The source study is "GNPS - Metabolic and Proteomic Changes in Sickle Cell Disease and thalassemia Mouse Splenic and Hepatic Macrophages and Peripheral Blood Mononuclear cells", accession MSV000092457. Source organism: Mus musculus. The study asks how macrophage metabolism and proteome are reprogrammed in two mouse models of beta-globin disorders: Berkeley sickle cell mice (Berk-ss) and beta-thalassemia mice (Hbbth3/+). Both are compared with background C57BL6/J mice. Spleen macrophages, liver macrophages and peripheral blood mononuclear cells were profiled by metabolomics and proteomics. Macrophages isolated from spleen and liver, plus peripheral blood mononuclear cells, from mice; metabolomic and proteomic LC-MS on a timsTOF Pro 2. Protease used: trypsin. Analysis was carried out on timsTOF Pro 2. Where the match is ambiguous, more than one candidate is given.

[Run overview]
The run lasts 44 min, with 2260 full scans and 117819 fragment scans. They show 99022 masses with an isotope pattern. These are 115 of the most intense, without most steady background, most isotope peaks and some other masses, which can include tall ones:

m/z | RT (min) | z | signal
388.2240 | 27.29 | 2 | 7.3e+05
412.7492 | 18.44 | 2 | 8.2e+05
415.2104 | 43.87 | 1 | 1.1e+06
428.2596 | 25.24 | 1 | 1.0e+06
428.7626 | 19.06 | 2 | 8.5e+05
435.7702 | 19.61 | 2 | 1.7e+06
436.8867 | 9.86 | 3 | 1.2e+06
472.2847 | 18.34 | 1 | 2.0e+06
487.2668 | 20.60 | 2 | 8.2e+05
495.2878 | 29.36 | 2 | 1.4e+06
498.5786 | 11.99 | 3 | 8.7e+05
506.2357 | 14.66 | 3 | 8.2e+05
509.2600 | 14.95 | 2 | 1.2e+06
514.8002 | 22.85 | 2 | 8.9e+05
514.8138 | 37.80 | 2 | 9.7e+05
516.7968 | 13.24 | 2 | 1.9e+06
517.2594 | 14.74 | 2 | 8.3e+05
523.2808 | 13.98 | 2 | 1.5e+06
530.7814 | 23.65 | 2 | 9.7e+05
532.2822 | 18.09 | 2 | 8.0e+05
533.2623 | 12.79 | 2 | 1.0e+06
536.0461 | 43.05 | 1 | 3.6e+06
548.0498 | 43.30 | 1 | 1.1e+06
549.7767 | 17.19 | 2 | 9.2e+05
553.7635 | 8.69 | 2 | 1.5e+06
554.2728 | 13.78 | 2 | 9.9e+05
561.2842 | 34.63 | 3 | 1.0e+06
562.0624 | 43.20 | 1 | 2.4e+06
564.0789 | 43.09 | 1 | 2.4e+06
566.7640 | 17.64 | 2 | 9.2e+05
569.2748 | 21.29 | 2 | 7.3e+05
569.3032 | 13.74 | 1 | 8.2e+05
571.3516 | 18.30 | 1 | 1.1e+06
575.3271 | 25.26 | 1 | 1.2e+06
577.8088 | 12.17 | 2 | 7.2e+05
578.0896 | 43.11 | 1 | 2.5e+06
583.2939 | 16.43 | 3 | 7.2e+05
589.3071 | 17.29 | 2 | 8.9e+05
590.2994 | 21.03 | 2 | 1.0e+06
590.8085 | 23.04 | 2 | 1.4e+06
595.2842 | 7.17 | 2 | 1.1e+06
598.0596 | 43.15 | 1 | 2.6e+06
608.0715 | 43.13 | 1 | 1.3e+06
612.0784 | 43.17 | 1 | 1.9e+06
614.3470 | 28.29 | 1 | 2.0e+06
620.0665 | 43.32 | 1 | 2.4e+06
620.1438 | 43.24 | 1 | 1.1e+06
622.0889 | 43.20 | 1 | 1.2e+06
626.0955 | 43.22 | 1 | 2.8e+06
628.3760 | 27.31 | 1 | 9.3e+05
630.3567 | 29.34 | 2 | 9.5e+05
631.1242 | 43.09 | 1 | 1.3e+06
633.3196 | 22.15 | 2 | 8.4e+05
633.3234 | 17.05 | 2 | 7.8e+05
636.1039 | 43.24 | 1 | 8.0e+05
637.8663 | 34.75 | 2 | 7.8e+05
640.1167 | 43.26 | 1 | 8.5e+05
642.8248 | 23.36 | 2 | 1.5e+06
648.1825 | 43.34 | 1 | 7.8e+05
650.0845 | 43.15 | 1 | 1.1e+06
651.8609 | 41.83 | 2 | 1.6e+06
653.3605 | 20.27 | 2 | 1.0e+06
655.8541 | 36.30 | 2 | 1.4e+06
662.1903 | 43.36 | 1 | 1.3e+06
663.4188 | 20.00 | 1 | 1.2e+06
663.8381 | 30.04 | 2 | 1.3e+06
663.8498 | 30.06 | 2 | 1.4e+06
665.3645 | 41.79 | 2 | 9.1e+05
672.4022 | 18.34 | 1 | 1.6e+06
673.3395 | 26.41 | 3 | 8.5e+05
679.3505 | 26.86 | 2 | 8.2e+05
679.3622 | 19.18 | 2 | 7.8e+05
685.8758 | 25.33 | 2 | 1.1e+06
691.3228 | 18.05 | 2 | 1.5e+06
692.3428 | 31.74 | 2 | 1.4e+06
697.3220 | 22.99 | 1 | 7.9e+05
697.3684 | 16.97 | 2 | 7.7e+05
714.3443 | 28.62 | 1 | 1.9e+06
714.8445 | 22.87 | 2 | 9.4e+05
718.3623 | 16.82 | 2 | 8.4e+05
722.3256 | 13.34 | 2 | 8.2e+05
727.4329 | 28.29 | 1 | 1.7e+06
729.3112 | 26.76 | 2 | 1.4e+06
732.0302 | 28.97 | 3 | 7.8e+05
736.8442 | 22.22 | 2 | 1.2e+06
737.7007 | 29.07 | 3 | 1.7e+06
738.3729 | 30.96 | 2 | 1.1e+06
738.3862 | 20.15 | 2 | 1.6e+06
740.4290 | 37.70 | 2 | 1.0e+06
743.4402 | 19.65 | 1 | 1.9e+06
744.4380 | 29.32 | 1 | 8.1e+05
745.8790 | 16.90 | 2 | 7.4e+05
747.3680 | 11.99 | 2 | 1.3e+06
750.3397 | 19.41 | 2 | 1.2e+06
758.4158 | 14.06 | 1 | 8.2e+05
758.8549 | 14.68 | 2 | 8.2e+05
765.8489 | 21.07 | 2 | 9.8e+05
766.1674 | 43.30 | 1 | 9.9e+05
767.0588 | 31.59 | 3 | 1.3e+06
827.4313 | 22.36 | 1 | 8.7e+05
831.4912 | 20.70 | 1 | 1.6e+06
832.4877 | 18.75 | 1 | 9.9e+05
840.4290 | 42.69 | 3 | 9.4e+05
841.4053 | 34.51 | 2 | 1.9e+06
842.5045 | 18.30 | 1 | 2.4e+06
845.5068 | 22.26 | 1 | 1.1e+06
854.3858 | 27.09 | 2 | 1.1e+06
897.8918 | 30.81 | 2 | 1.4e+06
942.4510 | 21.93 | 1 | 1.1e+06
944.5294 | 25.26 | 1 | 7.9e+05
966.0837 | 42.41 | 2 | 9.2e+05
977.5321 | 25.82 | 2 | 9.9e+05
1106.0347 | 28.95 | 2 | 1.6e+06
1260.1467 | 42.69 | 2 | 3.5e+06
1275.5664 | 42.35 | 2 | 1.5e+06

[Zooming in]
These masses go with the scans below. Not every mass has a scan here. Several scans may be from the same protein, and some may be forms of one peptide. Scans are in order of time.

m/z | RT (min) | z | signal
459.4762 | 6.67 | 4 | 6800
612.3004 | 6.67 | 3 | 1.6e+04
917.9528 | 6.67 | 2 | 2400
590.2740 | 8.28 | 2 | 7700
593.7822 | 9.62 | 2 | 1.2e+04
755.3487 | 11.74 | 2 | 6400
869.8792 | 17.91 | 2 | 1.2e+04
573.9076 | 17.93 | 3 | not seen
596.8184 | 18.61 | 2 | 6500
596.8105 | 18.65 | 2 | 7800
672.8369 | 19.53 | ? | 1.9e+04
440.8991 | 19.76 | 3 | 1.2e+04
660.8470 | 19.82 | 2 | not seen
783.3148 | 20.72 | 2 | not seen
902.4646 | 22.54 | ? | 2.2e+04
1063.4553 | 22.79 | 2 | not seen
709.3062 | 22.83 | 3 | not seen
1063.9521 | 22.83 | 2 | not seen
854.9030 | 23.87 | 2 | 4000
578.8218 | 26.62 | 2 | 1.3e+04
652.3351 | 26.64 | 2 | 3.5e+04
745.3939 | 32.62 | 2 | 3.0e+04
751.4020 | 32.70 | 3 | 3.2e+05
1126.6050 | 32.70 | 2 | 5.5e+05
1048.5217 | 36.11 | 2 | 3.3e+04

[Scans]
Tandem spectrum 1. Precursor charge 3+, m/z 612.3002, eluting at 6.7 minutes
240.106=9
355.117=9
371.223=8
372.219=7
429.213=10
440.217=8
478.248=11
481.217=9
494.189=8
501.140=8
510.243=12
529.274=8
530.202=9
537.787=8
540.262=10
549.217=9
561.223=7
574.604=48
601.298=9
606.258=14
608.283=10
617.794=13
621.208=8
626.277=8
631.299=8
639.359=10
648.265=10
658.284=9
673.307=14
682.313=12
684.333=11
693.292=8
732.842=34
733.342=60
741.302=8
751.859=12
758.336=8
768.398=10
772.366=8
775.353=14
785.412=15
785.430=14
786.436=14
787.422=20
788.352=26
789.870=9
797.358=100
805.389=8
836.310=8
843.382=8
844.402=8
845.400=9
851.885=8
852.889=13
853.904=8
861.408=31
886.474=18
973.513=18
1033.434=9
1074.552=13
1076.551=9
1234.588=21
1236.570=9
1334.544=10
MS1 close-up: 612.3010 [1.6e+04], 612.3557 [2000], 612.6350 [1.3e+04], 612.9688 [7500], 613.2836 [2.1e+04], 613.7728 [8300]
Putative peptide: IKETEC(cam)TSTQERQPK (near certain)
Assignments: y3 = 372.219; y6 = 785.430; y7 = 886.474; y8 = 973.513; y9 = 1074.552; y9(2+) = 537.787; y10 = 1234.588; y10(2+) = 617.794; y11(2+) = 682.313; y12(2+) = 732.842; y13(2+) = 797.358; y14(2+) = 861.408; y14(3+) = 574.604; b3 = 371.223; y5-H2O = 639.359; y6-NH3 = 768.398; y8-H2O(2+) = 478.248; y9-NH3(2+) = 529.274; y11-H2O(2+) = 673.307; y13-H2O(2+) = 788.352; y14-NH3(2+) = 852.889; b7-H2O = 844.402; b9-NH3 = 1033.434; y6 13C = 786.436

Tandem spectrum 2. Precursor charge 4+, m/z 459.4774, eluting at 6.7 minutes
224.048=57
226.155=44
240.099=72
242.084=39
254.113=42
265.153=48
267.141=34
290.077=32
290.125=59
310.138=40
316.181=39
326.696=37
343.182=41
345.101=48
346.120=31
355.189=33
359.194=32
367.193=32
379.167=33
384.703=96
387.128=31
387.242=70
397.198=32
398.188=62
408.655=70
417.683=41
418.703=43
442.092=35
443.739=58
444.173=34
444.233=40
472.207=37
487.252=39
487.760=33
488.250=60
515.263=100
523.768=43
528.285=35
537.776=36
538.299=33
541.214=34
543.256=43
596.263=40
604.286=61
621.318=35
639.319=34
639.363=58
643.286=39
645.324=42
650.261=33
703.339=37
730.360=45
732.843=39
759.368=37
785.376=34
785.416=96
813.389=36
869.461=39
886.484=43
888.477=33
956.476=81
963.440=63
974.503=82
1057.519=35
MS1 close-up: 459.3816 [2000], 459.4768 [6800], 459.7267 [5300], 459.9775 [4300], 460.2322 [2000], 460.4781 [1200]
Same neutral mass as scan 1, in a different charge state and at about the same time. Shared peaks include that scan's y6, y7, y9(2+) and y12(2+).
Putative peptide: IKETEC(cam)TSTQERQPK (very likely)
Assignments: y6 = 785.416; y7 = 886.484; y7(2+) = 443.739; y8(2+) = 487.252; y9(2+) = 537.776; y12(2+) = 732.843; y2-H2O = 226.155; y3-NH3 = 355.189; y5-H2O = 639.363; y6-NH3(2+) = 384.703; y7-NH3 = 869.461; y8-NH3 = 956.476; y9-NH3 = 1057.519

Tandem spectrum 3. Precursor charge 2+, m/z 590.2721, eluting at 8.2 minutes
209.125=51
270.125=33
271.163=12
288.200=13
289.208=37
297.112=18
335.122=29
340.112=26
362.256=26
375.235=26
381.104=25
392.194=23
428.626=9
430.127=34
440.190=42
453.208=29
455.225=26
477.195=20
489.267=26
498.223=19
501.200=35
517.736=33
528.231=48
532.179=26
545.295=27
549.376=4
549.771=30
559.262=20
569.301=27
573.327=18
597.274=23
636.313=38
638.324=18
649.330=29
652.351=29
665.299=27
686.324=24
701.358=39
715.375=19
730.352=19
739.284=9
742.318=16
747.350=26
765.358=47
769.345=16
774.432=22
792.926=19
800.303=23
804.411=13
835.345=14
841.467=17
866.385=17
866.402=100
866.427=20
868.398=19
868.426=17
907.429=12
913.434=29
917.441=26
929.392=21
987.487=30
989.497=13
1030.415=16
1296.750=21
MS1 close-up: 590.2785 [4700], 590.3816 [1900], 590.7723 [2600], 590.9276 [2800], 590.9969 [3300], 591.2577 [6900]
Putative peptide: AGGQTEM(ox)NSLR (near certain)
Assignments: y2 = 288.200; y3 = 375.235; y5 = 636.313; y6 = 765.358; y7 = 866.402; y6-CH4SO = 701.358; y6-H2O = 747.350; y9-CH4SO = 987.487; y9-NH3(2+) = 517.736

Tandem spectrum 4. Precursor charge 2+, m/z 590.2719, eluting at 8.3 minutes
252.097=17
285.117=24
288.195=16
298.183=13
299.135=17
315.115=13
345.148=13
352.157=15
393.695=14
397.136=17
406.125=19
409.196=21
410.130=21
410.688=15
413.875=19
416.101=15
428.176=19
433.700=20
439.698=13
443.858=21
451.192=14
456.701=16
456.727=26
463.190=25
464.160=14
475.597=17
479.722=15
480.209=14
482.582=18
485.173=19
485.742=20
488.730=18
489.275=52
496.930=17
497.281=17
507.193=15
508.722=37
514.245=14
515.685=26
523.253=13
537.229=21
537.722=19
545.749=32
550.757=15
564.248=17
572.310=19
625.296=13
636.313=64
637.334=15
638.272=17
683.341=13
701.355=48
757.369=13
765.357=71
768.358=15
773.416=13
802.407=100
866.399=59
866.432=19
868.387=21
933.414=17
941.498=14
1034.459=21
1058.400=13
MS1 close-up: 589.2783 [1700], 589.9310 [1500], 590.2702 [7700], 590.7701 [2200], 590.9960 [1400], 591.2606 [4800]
Same precursor as scan 3 and at about the same time. Shared peaks include that scan's y5, y6 and y7.
Putative peptide: AGGQTEM(ox)NSLR (very likely)
Assignments: y4 = 489.275; y5 = 636.313; y6 = 765.357; y7 = 866.399; y7(2+) = 433.700; y5-CH4SO = 572.310; y6-CH4SO = 701.355; y8-H2O(2+) = 488.730; y9-NH3 = 1034.459; y10-H2O(2+) = 545.749

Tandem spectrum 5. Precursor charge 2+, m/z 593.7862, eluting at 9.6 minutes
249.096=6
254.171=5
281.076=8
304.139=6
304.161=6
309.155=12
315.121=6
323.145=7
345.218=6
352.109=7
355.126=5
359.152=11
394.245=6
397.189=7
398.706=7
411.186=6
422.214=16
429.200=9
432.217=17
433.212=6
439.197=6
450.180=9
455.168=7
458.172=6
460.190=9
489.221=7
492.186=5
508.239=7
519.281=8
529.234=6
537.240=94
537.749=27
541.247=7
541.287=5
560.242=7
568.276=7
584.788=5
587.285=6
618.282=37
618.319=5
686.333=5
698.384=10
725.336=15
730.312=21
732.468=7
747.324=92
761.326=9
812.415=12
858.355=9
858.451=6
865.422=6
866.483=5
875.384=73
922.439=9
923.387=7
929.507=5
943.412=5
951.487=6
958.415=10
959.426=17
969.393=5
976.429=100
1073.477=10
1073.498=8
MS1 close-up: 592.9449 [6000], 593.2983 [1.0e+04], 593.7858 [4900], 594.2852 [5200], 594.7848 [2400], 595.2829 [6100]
Putative peptide: LPTQEGEQER (near certain)
Assignments: y2 = 304.161; y3 = 432.217; y5 = 618.282; y6 = 747.324; y7 = 875.384; y8 = 976.429; y9 = 1073.477; y9(2+) = 537.240; y7-NH3 = 858.355; y8-H2O = 958.415; p-H2O(2+) = 584.788; int(TQE) = 359.152

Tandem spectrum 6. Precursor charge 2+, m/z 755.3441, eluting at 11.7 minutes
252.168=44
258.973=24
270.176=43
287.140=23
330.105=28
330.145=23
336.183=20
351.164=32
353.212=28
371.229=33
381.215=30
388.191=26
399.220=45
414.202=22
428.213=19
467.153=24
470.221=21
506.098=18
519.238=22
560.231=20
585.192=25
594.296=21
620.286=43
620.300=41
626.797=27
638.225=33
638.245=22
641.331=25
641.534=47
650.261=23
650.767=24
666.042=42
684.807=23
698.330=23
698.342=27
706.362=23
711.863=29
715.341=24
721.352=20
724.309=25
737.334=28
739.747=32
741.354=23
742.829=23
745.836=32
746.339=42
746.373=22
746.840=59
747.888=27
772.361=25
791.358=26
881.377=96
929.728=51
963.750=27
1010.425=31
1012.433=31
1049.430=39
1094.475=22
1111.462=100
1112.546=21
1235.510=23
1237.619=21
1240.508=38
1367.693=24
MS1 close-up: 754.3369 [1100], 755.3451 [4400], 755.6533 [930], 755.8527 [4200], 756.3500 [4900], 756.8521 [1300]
Putative peptide: (fo)-IKETEC(cam)TSTQER (very likely)
Assignments: y5 = 620.300; y6 = 721.352; y7 = 881.377; y8 = 1010.425; y9 = 1111.462; y10 = 1240.508; y11(2+) = 684.807; b2 = 270.176; b3 = 399.220; y2-NH3 = 287.140; y3-H2O = 414.202; b2-H2O = 252.168; b3-H2O = 381.215; a3 = 371.229; p-H2O(2+) = 746.339; p-NH3(2+) = 746.840

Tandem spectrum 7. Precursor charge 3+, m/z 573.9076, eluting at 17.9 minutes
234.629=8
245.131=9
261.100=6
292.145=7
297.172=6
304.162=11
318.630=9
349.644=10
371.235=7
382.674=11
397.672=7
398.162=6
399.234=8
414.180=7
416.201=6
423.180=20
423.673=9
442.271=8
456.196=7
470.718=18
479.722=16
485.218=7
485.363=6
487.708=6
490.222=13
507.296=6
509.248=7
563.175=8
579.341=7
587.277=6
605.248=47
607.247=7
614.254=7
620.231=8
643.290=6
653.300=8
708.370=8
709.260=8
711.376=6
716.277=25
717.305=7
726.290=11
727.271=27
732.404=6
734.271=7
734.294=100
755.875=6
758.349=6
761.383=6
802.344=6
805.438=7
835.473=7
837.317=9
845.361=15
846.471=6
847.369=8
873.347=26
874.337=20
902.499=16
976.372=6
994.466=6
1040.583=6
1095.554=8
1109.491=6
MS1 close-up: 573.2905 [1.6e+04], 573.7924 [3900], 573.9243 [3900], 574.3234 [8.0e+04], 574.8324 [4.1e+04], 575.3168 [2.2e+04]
Putative peptide: QPKD(-h2o)C(cam)DFLEDGEER (toss-up); QPKDC(cam)D(-h2o)FLEDGEER (long shot)
Same sequence; the site is what is uncertain.
Assignments (best match): y2 = 304.162; y4 = 490.222; y5 = 605.248; y6 = 734.294; y7 = 847.369; y8 = 994.466; y9 = 1109.491; b6 = 726.290; b7 = 873.347; y6-H2O = 716.277; b6-NH3 = 709.260; b8-NH3(2+) = 485.218; b10-NH3(2+) = 607.247; a7 = 845.361

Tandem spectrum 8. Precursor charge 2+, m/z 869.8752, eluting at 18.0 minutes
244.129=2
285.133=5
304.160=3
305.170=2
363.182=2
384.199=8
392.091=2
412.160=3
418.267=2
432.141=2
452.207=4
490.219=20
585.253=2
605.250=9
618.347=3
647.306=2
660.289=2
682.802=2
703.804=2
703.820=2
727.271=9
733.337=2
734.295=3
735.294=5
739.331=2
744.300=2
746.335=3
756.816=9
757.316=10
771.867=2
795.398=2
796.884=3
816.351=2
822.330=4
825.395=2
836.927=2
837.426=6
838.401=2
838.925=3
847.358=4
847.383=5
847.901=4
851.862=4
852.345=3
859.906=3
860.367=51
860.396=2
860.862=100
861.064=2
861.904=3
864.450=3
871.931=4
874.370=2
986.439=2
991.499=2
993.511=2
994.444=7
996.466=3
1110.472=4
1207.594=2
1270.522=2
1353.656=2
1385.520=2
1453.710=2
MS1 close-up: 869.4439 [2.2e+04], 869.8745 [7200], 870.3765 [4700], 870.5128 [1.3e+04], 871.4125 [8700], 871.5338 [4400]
Putative peptide: QPKDC(cam)DFLEDGEER picked at isotope +1 (near certain)
Assignments: y2 = 304.160; y4 = 490.219; y5 = 605.250; y6 = 734.295; y7 = 847.383; y8 = 994.444; y12(2+) = 756.816; b6 = 744.300; b4-NH3 = 452.207; b6-NH3 = 727.271; b8-H2O = 986.439; p-H2O(2+) = 860.367; p-NH3(2+) = 860.862; int(KD) = 244.129; y6 13C = 735.294; y12(2+) 13C = 757.316

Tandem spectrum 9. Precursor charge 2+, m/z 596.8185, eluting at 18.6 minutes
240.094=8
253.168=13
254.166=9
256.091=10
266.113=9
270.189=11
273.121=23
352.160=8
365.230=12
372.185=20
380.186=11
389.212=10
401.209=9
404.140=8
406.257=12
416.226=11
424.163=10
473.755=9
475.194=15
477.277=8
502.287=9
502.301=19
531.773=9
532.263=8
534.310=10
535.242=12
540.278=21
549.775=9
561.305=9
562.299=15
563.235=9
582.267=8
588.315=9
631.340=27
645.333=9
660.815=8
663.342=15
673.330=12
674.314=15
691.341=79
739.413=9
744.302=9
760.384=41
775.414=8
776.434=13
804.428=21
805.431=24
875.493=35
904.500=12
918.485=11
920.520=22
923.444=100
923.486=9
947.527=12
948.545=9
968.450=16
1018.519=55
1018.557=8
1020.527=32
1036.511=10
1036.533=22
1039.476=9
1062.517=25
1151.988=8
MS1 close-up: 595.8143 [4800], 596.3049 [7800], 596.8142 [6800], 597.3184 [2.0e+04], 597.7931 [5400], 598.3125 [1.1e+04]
Putative peptide: LRYEEIVDR (near certain)
Assignments: y3 = 389.212; y4 = 502.301; y5 = 631.340; y6 = 760.384; y7 = 923.444; y8(2+) = 540.278; b2 = 270.189; b4 = 562.299; b5 = 691.341; b6 = 804.428; b8 = 1018.519; y2-NH3 = 273.121; y3-NH3 = 372.185; y8-NH3 = 1062.517; b2-NH3 = 253.168; b3-NH3 = 416.226; b5-H2O = 673.330; b5-NH3 = 674.314; a5 = 663.342; a6 = 776.434; int(YEEI) = 535.242

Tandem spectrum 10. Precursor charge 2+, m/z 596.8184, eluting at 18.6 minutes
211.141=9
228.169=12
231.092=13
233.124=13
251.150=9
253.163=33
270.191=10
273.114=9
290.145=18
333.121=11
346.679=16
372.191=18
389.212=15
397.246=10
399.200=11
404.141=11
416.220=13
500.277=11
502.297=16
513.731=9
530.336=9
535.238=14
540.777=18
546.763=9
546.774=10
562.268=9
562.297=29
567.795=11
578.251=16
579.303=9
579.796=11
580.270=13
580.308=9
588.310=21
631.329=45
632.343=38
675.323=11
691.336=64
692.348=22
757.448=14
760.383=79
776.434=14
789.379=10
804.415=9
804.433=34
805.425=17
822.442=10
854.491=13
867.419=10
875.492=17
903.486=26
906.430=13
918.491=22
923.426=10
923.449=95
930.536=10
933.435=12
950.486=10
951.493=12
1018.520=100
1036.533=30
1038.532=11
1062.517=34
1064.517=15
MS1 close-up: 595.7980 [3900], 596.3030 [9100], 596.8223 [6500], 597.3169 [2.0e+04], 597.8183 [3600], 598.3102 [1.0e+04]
The same precursor as scan 9 and at about the same time. Shared peaks include that scan's b5, b6, b8, y3, y4, y5, y6 and y7.
Putative peptide: LRYEEIVDR (near certain)
Assignments: y2 = 290.145; y3 = 389.212; y4 = 502.297; y5 = 631.329; y6 = 760.383; y7 = 923.449; b2 = 270.191; b4 = 562.297; b5 = 691.336; b6 = 804.433; b7 = 903.486; b8 = 1018.520; y3-NH3 = 372.191; y7-NH3 = 906.430; y8-NH3 = 1062.517; b2-NH3 = 253.163; a7 = 875.492; p-NH3(2+) = 588.310; int(YEEI) = 535.238; int(RYEE) = 578.251

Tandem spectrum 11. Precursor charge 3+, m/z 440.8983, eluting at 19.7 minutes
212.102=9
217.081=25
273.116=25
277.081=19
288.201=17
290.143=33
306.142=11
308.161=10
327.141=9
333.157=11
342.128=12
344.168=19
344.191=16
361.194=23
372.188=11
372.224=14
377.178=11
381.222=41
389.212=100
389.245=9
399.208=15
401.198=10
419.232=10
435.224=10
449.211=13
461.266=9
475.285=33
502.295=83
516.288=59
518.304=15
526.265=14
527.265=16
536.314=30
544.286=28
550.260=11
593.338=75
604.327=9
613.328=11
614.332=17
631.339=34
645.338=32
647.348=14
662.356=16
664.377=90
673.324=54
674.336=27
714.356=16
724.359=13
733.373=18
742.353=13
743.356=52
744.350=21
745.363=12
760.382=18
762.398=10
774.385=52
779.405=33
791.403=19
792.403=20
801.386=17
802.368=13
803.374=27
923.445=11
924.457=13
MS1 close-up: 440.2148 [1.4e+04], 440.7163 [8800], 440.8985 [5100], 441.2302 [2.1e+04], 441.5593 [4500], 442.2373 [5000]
Against scan 9, the neutral mass is about 128.05 Da heavier. The peaks in common include scan 9's y3, y4, y5, y6 and y7.
Putative peptide: QLRYEEIVDR (near certain)
Assignments: y2 = 290.143; y3 = 389.212; y4 = 502.295; y5 = 631.339; y6 = 760.382; y7 = 923.445; b8(2+) = 516.288; y2-NH3 = 273.116; y3-NH3 = 372.188; y5-H2O = 613.328; y6-NH3 = 743.356; b3-NH3 = 381.222; b4-NH3 = 544.286; b5-NH3 = 673.324; b6-H2O = 801.386; b6-NH3 = 802.368; b6-H2O(2+) = 401.198; p-NH3(3+) = 435.224; int(RYE) = 449.211
Apparently also in the isolation window: TDAGFTLR/2 at m/z 440.73, with b2 = 217.081; y2 = 288.201; y4 = 536.314; y5 = 593.338; y6 = 664.377; y7 = 779.405

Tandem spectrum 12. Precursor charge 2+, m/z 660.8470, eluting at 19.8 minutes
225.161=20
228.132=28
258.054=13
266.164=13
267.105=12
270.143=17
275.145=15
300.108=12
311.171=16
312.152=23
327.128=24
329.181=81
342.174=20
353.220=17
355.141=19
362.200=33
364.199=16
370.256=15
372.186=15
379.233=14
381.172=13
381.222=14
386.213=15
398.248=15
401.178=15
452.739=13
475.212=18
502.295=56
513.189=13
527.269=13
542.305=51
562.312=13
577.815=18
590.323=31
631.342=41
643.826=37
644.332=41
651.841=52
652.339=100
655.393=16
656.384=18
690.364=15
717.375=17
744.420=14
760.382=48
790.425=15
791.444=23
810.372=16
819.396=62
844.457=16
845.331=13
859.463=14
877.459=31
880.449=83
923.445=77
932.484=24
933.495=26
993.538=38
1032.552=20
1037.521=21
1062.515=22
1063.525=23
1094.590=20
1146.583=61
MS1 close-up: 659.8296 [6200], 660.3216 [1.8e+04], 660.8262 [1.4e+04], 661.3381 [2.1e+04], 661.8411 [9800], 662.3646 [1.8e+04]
Same neutral mass as scan 11, at another charge and at about the same time. Recurring here: scan 11's y4, y5, y6 and y7.
Putative peptide: QLRYEEIVDR (near certain)
Assignments: y4 = 502.295; y5 = 631.342; y6 = 760.382; y7 = 923.445; b3 = 398.248; b5 = 690.364; b6 = 819.396; b7 = 932.484; b9 = 1146.583; y3-NH3 = 372.186; y8-NH3 = 1062.515; b3-NH3 = 381.222; a3 = 370.256; p-H2O(2+) = 651.841; p-NH3(2+) = 652.339; y8-NH3 13C = 1063.525

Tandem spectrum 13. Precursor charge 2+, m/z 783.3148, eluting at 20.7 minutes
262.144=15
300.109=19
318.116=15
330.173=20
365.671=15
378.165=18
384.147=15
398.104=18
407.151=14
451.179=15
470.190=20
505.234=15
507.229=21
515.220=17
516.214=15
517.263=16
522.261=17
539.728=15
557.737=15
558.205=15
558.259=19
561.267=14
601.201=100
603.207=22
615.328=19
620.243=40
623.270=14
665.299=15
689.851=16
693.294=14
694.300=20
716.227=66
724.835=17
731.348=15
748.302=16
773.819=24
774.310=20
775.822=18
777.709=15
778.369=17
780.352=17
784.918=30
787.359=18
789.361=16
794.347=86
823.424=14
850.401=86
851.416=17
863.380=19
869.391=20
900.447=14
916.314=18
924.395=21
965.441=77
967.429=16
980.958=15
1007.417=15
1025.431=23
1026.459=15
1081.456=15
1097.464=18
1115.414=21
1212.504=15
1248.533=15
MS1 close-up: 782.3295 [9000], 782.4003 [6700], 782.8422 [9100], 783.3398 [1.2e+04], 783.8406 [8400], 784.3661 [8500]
Putative peptide: C(pyrocam)RDADDAEQAFER (toss-up)
Assignments: y4 = 522.261; y7 = 850.401; y8 = 965.441; b2 = 300.109; b5 = 601.201; b6 = 716.227; b8 = 916.314; b10 = 1115.414; b10(2+) = 558.205; y4-NH3 = 505.234; y11-H2O = 1248.533; p-H2O(2+) = 774.310

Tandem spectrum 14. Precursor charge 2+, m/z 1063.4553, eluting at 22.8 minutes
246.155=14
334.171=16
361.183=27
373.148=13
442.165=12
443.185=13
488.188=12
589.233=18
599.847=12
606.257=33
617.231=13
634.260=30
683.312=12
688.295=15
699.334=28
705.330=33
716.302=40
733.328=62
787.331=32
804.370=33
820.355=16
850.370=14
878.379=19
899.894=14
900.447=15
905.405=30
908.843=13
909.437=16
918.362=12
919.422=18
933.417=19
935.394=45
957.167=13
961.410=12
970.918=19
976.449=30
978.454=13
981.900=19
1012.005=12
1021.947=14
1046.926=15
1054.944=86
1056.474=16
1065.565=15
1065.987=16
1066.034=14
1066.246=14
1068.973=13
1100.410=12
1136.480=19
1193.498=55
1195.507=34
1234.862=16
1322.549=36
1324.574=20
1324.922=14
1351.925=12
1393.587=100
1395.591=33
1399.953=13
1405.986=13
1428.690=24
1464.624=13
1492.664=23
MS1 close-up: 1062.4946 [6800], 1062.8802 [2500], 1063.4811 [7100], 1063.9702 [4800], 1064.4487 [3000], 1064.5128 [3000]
Putative peptide: WADNFVAEGC(cam)GGSQEHSFK (near certain)
Assignments: y8 = 919.422; y9 = 976.449; y10 = 1136.480; y11 = 1193.498; y12 = 1322.549; y13 = 1393.587; y14 = 1492.664; y15(2+) = 820.355; b3 = 373.148; b5 = 634.260; b6 = 733.328; b7 = 804.370; b8 = 933.417; y13-H2O(2+) = 688.295; y18-H2O(2+) = 961.410; b5-NH3 = 617.231; b6-NH3 = 716.302; b7-NH3 = 787.331; b18-NH3(2+) = 981.900; p-NH3(2+) = 1054.944

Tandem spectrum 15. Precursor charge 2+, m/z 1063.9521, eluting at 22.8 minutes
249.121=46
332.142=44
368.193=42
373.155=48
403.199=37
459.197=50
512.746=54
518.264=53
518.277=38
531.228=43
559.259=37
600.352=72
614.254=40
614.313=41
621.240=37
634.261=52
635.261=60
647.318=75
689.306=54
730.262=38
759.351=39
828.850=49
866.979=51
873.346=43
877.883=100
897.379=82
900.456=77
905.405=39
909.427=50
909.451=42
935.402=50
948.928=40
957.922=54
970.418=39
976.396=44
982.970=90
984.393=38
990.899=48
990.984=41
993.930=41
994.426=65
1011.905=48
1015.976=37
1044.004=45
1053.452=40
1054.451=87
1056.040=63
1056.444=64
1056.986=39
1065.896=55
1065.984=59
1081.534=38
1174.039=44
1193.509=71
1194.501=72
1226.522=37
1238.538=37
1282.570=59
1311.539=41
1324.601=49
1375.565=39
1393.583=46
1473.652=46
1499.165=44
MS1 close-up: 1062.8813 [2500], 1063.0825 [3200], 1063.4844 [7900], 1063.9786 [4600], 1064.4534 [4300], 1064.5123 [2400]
Putative peptide: WADNFVAEGC(cam)GGSQEHSFK picked at isotope +1 (very likely)
Assignments: y4 = 518.277; y5 = 647.318; y11 = 1193.509; y13 = 1393.583; y18(2+) = 970.418; b3 = 373.155; b5 = 634.261; b16(2+) = 873.346; y13-H2O = 1375.565; p-H2O(2+) = 1054.451; b5 13C = 635.261

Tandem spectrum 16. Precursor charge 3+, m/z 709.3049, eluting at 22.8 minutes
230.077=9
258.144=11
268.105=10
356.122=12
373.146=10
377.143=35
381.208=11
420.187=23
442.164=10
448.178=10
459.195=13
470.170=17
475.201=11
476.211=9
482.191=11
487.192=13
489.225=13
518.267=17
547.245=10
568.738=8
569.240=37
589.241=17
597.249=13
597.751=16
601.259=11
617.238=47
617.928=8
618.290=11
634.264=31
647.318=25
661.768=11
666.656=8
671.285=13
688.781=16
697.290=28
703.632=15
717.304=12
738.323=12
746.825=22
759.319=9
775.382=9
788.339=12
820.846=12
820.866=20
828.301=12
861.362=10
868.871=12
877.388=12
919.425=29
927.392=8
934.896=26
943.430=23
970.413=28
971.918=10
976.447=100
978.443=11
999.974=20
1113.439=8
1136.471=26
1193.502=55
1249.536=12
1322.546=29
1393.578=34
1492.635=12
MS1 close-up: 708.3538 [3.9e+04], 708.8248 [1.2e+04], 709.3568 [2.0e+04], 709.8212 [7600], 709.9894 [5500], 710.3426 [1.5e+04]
The same neutral mass as scan 14, in a different charge state and at about the same time. Recurring here: that scan's b5, y8, y9, y10, y11, y12, y13 and y14.
Putative peptide: WADNFVAEGC(cam)GGSQEHSFK (near certain)
Assignments: y3 = 381.208; y4 = 518.267; y5 = 647.318; y6 = 775.382; y8 = 919.425; y9 = 976.447; y10 = 1136.471; y10(2+) = 568.738; y11 = 1193.502; y11(2+) = 597.249; y12 = 1322.546; y12(2+) = 661.768; y13 = 1393.578; y13(2+) = 697.290; y14 = 1492.635; y14(2+) = 746.825; y16(2+) = 877.388; y17(2+) = 934.896; y18(2+) = 970.413; b3 = 373.146; b4 = 487.192; b5 = 634.264; y13-NH3(2+) = 688.781; y14-NH3(2+) = 738.323; y16-NH3(2+) = 868.871; b4-NH3 = 470.170; b5-NH3 = 617.238; a4 = 459.195; p-NH3(3+) = 703.632; int(DN) = 230.077; int(DNF) = 377.143; int(ADNF) = 448.178; int(DNFV) = 476.211; y11(2+) 13C = 597.751

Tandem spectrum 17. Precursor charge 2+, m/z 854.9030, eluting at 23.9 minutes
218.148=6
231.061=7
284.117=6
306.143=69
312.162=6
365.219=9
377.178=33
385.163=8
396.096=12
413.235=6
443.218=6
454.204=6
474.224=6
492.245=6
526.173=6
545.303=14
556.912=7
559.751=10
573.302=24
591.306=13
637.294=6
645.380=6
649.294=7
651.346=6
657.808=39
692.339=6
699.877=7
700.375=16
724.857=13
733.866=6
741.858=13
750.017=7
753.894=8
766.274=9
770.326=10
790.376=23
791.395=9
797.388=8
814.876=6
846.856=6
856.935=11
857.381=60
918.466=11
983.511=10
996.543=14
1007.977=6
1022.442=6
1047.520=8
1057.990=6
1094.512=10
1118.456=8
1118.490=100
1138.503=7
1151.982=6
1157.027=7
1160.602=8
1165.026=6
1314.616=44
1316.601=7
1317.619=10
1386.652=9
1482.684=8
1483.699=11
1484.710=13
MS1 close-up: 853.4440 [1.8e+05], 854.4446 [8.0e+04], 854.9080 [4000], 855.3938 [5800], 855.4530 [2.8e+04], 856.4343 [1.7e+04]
Putative peptide: EPPAPVPYQNYYDR (very likely)
Assignments: y8 = 1118.490; y8(2+) = 559.751; y10 = 1314.616; y10(2+) = 657.808; y12 = 1482.684; y12(2+) = 741.858; y13(2+) = 790.376; b5 = 492.245; b6 = 591.306; y10-NH3(2+) = 649.294; b3-H2O = 306.143; b4-H2O = 377.178; b6-H2O = 573.302; int(PAPV) = 365.219; y12 13C = 1483.699; y12 13C2 = 1484.710

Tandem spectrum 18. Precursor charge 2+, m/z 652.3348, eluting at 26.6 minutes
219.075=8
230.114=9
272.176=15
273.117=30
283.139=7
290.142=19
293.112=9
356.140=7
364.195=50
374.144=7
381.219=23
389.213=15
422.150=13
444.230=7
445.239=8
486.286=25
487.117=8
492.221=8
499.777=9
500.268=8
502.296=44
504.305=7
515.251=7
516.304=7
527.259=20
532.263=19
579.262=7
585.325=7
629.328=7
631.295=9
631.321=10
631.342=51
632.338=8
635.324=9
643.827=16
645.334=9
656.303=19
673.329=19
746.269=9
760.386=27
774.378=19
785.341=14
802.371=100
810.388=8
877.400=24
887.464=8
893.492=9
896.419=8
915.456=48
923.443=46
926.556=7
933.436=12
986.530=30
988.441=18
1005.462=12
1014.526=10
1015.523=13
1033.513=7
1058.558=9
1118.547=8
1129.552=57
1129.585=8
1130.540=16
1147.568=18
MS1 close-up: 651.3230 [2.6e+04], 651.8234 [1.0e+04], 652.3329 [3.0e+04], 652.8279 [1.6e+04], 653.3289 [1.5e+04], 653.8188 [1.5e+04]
Relative to scan 11, the neutral mass is about 17.02 Da lighter. Shared peaks include scan 11's y2, y3, y4, y5, y6 and y7.
Putative peptide: (pyro)-QLRYEEIVDR (near certain)
Assignments: y2 = 290.142; y3 = 389.213; y4 = 502.296; y5 = 631.342; y6 = 760.386; y7 = 923.443; b3 = 381.219; b5 = 673.329; b6 = 802.371; b7 = 915.456; b8 = 1014.526; b9 = 1129.552; y2-NH3 = 273.117; b3-NH3 = 364.195; b4-NH3 = 527.259; b5-NH3 = 656.303; b6-NH3 = 785.341; a5 = 645.334; a6 = 774.378; a7 = 887.464; a8 = 986.530; p-NH3(2+) = 643.827; int(YE) = 293.112

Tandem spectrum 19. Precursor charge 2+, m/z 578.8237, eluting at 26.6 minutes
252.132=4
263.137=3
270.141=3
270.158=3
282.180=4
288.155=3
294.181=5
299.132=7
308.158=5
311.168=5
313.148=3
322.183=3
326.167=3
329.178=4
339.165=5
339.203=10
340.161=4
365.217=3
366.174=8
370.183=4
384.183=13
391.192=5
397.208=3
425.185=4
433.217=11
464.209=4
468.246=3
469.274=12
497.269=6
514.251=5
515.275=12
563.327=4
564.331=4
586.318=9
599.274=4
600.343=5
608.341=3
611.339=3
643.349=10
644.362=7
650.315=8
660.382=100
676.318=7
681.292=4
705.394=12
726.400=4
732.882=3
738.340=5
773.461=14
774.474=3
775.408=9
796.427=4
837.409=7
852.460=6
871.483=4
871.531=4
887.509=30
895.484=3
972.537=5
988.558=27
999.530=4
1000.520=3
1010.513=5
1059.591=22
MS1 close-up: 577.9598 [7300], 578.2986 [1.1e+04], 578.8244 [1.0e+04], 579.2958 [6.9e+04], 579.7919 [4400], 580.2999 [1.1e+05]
Putative peptide: PATNIPLQFR (near certain)
Assignments: y2 = 322.183; y4 = 563.327; y5 = 660.382; y6 = 773.461; y7 = 887.509; y8 = 988.558; y9 = 1059.591; b3 = 270.141; b4 = 384.183; b5 = 497.269; y3-NH3 = 433.217; y5-NH3 = 643.349; b3-H2O = 252.132; b4-H2O = 366.174; a5 = 469.274; int(TNI-H2O) = 311.168; int(TNI) = 329.178; int(PLQ) = 339.203

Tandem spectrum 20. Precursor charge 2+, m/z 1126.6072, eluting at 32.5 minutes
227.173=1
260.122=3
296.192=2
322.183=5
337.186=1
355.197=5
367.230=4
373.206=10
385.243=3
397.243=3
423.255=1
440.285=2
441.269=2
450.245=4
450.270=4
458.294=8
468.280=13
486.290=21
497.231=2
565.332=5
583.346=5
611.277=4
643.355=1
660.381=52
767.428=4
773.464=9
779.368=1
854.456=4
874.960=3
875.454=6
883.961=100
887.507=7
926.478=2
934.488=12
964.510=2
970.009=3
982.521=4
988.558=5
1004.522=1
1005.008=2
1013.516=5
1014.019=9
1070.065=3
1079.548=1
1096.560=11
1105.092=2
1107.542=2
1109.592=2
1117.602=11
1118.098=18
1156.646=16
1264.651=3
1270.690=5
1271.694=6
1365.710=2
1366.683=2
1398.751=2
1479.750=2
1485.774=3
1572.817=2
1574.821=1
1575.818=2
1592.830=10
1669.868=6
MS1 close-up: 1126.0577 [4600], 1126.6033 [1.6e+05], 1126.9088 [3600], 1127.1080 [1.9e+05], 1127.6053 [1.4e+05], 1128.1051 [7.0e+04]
Compared with scan 19, this peptide measures about 1095.57 Da heavier. Recurring here: scan 19's y2, y5, y6, y7 and y8. Shifted by that mass: scan 19's b3 to 1365.710 (b14 here), b4 to 1479.750 (b15 here), b5 to 1592.830 (b16 here).
Putative peptide: LLSATPPSSQNPATNIPLQFR (near certain)
Assignments: y2 = 322.183; y3 = 450.245; y5 = 660.381; y6 = 773.464; y7 = 887.507; y8 = 988.558; y10 = 1156.646; y11 = 1270.690; y12 = 1398.751; y13 = 1485.774; y14 = 1572.817; y15 = 1669.868; y16(2+) = 883.961; y17(2+) = 934.488; y18(2+) = 970.009; y19(2+) = 1013.516; y20(2+) = 1070.065; b2 = 227.173; b4 = 385.243; b5 = 486.290; b6 = 583.346; b8 = 767.428; b9 = 854.456; b10 = 982.521; b11 = 1096.560; b13 = 1264.651; b14 = 1365.710; b15 = 1479.750; b16 = 1592.830; y5-NH3 = 643.355; y16-H2O(2+) = 874.960; y16-NH3(2+) = 875.454; y19-H2O(2+) = 1004.522; y19-NH3(2+) = 1005.008; b3-H2O = 296.192; b4-H2O = 367.230; b5-H2O = 468.280; b6-H2O = 565.332; b10-H2O = 964.510; b11-NH3 = 1079.548; b16-H2O = 1574.821; b16-NH3 = 1575.818; a5 = 458.294; p-H2O(2+) = 1117.602; p-NH3(2+) = 1118.098; int(SAT) = 260.122; int(LSAT) = 373.206; int(PPSSQ) = 497.231; int(PPSSQN) = 611.277; y19(2+) 13C = 1014.019; y11 13C = 1271.694

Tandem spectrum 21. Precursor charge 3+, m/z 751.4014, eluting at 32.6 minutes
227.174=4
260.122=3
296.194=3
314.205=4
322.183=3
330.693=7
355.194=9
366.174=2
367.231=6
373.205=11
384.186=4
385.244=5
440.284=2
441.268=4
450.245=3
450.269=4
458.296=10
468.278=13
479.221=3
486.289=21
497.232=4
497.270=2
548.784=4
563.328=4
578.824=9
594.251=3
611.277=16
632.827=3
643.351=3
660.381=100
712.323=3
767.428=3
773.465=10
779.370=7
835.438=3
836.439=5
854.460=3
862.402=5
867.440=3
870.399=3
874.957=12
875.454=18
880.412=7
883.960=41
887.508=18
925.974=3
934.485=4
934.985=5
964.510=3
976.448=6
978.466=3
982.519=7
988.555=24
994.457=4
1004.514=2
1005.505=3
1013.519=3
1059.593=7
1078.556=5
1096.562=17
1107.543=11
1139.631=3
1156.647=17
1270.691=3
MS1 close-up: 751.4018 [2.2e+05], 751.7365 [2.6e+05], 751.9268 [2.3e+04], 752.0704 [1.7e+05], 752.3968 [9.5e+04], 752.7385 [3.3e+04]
The same neutral mass as scan 20, in a different charge state and at about the same time. The peaks in common include scan 20's y6, y7, y8, y10, y11, y16(2+), y17(2+) and y19(2+).
Putative peptide: LLSATPPSSQNPATNIPLQFR (near certain)
Assignments: y2 = 322.183; y3 = 450.245; y4 = 563.328; y5 = 660.381; y5(2+) = 330.693; y6 = 773.465; y7 = 887.508; y8 = 988.555; y9 = 1059.593; y10 = 1156.647; y10(2+) = 578.824; y11 = 1270.691; y15(2+) = 835.438; y16(2+) = 883.960; y17(2+) = 934.485; y19(2+) = 1013.519; b2 = 227.174; b3 = 314.205; b4 = 385.244; b5 = 486.289; b8 = 767.428; b9 = 854.460; b10 = 982.519; b11 = 1096.562; y5-NH3 = 643.351; y16-H2O(2+) = 874.957; y16-NH3(2+) = 875.454; y17-NH3(2+) = 925.974; y19-H2O(2+) = 1004.514; b3-H2O = 296.194; b4-H2O = 367.231; b5-H2O = 468.278; b10-H2O = 964.510; b11-H2O = 1078.556; a5 = 458.296; int(SAT) = 260.122; int(LSAT) = 373.205; int(NPAT) = 384.186; int(PPSSQ) = 497.232; int(PATNI) = 497.270; int(PPSSQN) = 611.277; y17(2+) 13C = 934.985

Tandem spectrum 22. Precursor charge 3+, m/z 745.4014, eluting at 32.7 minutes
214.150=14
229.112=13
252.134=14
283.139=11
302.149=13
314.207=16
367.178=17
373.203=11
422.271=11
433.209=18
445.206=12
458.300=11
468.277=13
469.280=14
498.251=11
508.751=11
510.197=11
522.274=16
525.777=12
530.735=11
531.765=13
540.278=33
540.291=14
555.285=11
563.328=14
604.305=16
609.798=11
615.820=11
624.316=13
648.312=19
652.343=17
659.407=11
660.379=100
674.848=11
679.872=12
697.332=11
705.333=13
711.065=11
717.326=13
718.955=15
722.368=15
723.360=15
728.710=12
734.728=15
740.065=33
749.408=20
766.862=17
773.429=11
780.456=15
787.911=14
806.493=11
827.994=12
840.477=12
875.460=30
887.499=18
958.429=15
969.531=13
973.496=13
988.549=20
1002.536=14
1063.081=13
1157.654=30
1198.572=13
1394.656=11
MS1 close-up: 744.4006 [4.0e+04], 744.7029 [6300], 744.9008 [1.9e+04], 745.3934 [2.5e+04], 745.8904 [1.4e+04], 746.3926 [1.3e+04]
Putative peptide: LLSAT(-h2o)PPSSQNPATNIPLQFR (long shot); LLSATPPS(-h2o)SQNPATNIPLQFR (long shot); LLSATPPSS(-h2o)QNPATNIPLQFR (long shot)
Same sequence; the site is what is uncertain.
Assignments (best match): y4 = 563.328; y5 = 660.379; y7 = 887.499; y8 = 988.549; b3 = 314.207; b5 = 468.277; b8 = 749.408; y3-NH3 = 433.209; y16-NH3(2+) = 875.460; int(AT(-h2o)P) = 252.134; int(NPA) = 283.139

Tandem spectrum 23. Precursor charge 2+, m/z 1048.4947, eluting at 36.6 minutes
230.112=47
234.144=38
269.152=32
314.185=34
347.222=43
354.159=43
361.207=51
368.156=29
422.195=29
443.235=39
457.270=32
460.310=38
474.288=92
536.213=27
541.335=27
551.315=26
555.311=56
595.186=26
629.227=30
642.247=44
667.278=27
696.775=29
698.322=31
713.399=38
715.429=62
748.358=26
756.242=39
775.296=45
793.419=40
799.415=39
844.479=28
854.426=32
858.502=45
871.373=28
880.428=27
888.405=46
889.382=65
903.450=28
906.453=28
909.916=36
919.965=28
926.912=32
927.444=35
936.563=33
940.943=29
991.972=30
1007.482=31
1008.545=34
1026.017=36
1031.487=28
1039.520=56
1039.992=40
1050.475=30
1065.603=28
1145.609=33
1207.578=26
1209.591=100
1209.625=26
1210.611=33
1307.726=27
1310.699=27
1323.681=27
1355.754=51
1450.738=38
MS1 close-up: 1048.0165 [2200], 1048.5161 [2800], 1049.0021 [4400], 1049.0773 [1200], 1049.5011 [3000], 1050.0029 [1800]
Putative peptide: LTLEGC(cam)DVEGDINGFIQSK picked at isotope +1 (toss-up)
Assignments: y2 = 234.144; y7 = 793.419; y11 = 1207.578; y17(2+) = 940.943; b4 = 457.270; b8 = 888.405

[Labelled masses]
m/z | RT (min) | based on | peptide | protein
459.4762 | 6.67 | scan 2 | IKETEC(cam)TSTQERQPK | Ngp
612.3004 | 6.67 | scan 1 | IKETEC(cam)TSTQERQPK | Ngp
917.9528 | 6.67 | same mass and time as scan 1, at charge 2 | IKETEC(cam)TSTQERQPK | Ngp
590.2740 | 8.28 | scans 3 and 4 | AGGQTEM(ox)NSLR | Pstpip1
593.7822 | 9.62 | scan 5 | LPTQEGEQER | Slc35f6
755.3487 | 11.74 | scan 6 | (fo)-IKETEC(cam)TSTQER | Ngp
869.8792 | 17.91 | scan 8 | QPKDC(cam)DFLEDGEER picked at isotope +1 | Ngp
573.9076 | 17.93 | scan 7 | QPKD(-h2o)C(cam)DFLEDGEER (only a guess) | Ngp, if the peptide is right
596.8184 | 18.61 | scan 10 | LRYEEIVDR | Ngp
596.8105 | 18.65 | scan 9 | LRYEEIVDR | Ngp
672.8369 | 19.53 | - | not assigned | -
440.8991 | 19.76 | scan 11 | QLRYEEIVDR | Ngp
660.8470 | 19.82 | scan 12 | QLRYEEIVDR | Ngp
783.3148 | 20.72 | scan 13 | C(pyrocam)RDADDAEQAFER (uncertain) | Pstpip1, if the peptide is right
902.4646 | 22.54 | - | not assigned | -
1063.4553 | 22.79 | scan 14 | WADNFVAEGC(cam)GGSQEHSFK | Slc35f6
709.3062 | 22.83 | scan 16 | WADNFVAEGC(cam)GGSQEHSFK | Slc35f6
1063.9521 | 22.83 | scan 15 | WADNFVAEGC(cam)GGSQEHSFK picked at isotope +1 | Slc35f6
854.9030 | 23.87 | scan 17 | EPPAPVPYQNYYDR | Pstpip1
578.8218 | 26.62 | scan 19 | PATNIPLQFR | Ngp
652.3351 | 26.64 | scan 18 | (pyro)-QLRYEEIVDR | Ngp
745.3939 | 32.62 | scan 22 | LLSAT(-h2o)PPSSQNPATNIPLQFR (only a guess) | Ngp, if the peptide is right
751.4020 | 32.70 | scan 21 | LLSATPPSSQNPATNIPLQFR | Ngp
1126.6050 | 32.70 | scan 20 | LLSATPPSSQNPATNIPLQFR | Ngp
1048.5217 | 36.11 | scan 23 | LTLEGC(cam)DVEGDINGFIQSK picked at isotope +1 (only a guess) | Pstpip1, if the peptide is right

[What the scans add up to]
- Scans 1, 2, 6, 8, 9, 10, 11, 12, 18, 19, 20 and 21: 7 peptides of Neutrophilic granule protein (Ngp, O08692). These scans cover residues 24-33 and 50-96 of its 167 residues. Scans 7 and 22 may belong here too.
- Scans 3, 4 and 17: 2 peptides of Proline-serine-threonine phosphatase-interacting protein 1 (Pstpip1, P97814). These scans cover residues 64-74 and 277-290 of its 415 residues. Scans 13 and 23 may belong here too.
- Scans 5, 14, 15 and 16: 2 peptides of Solute carrier family 35 member F6 (Slc35f6, Q8VE96). These scans cover residues 27-45 and 350-359 of its 372 residues.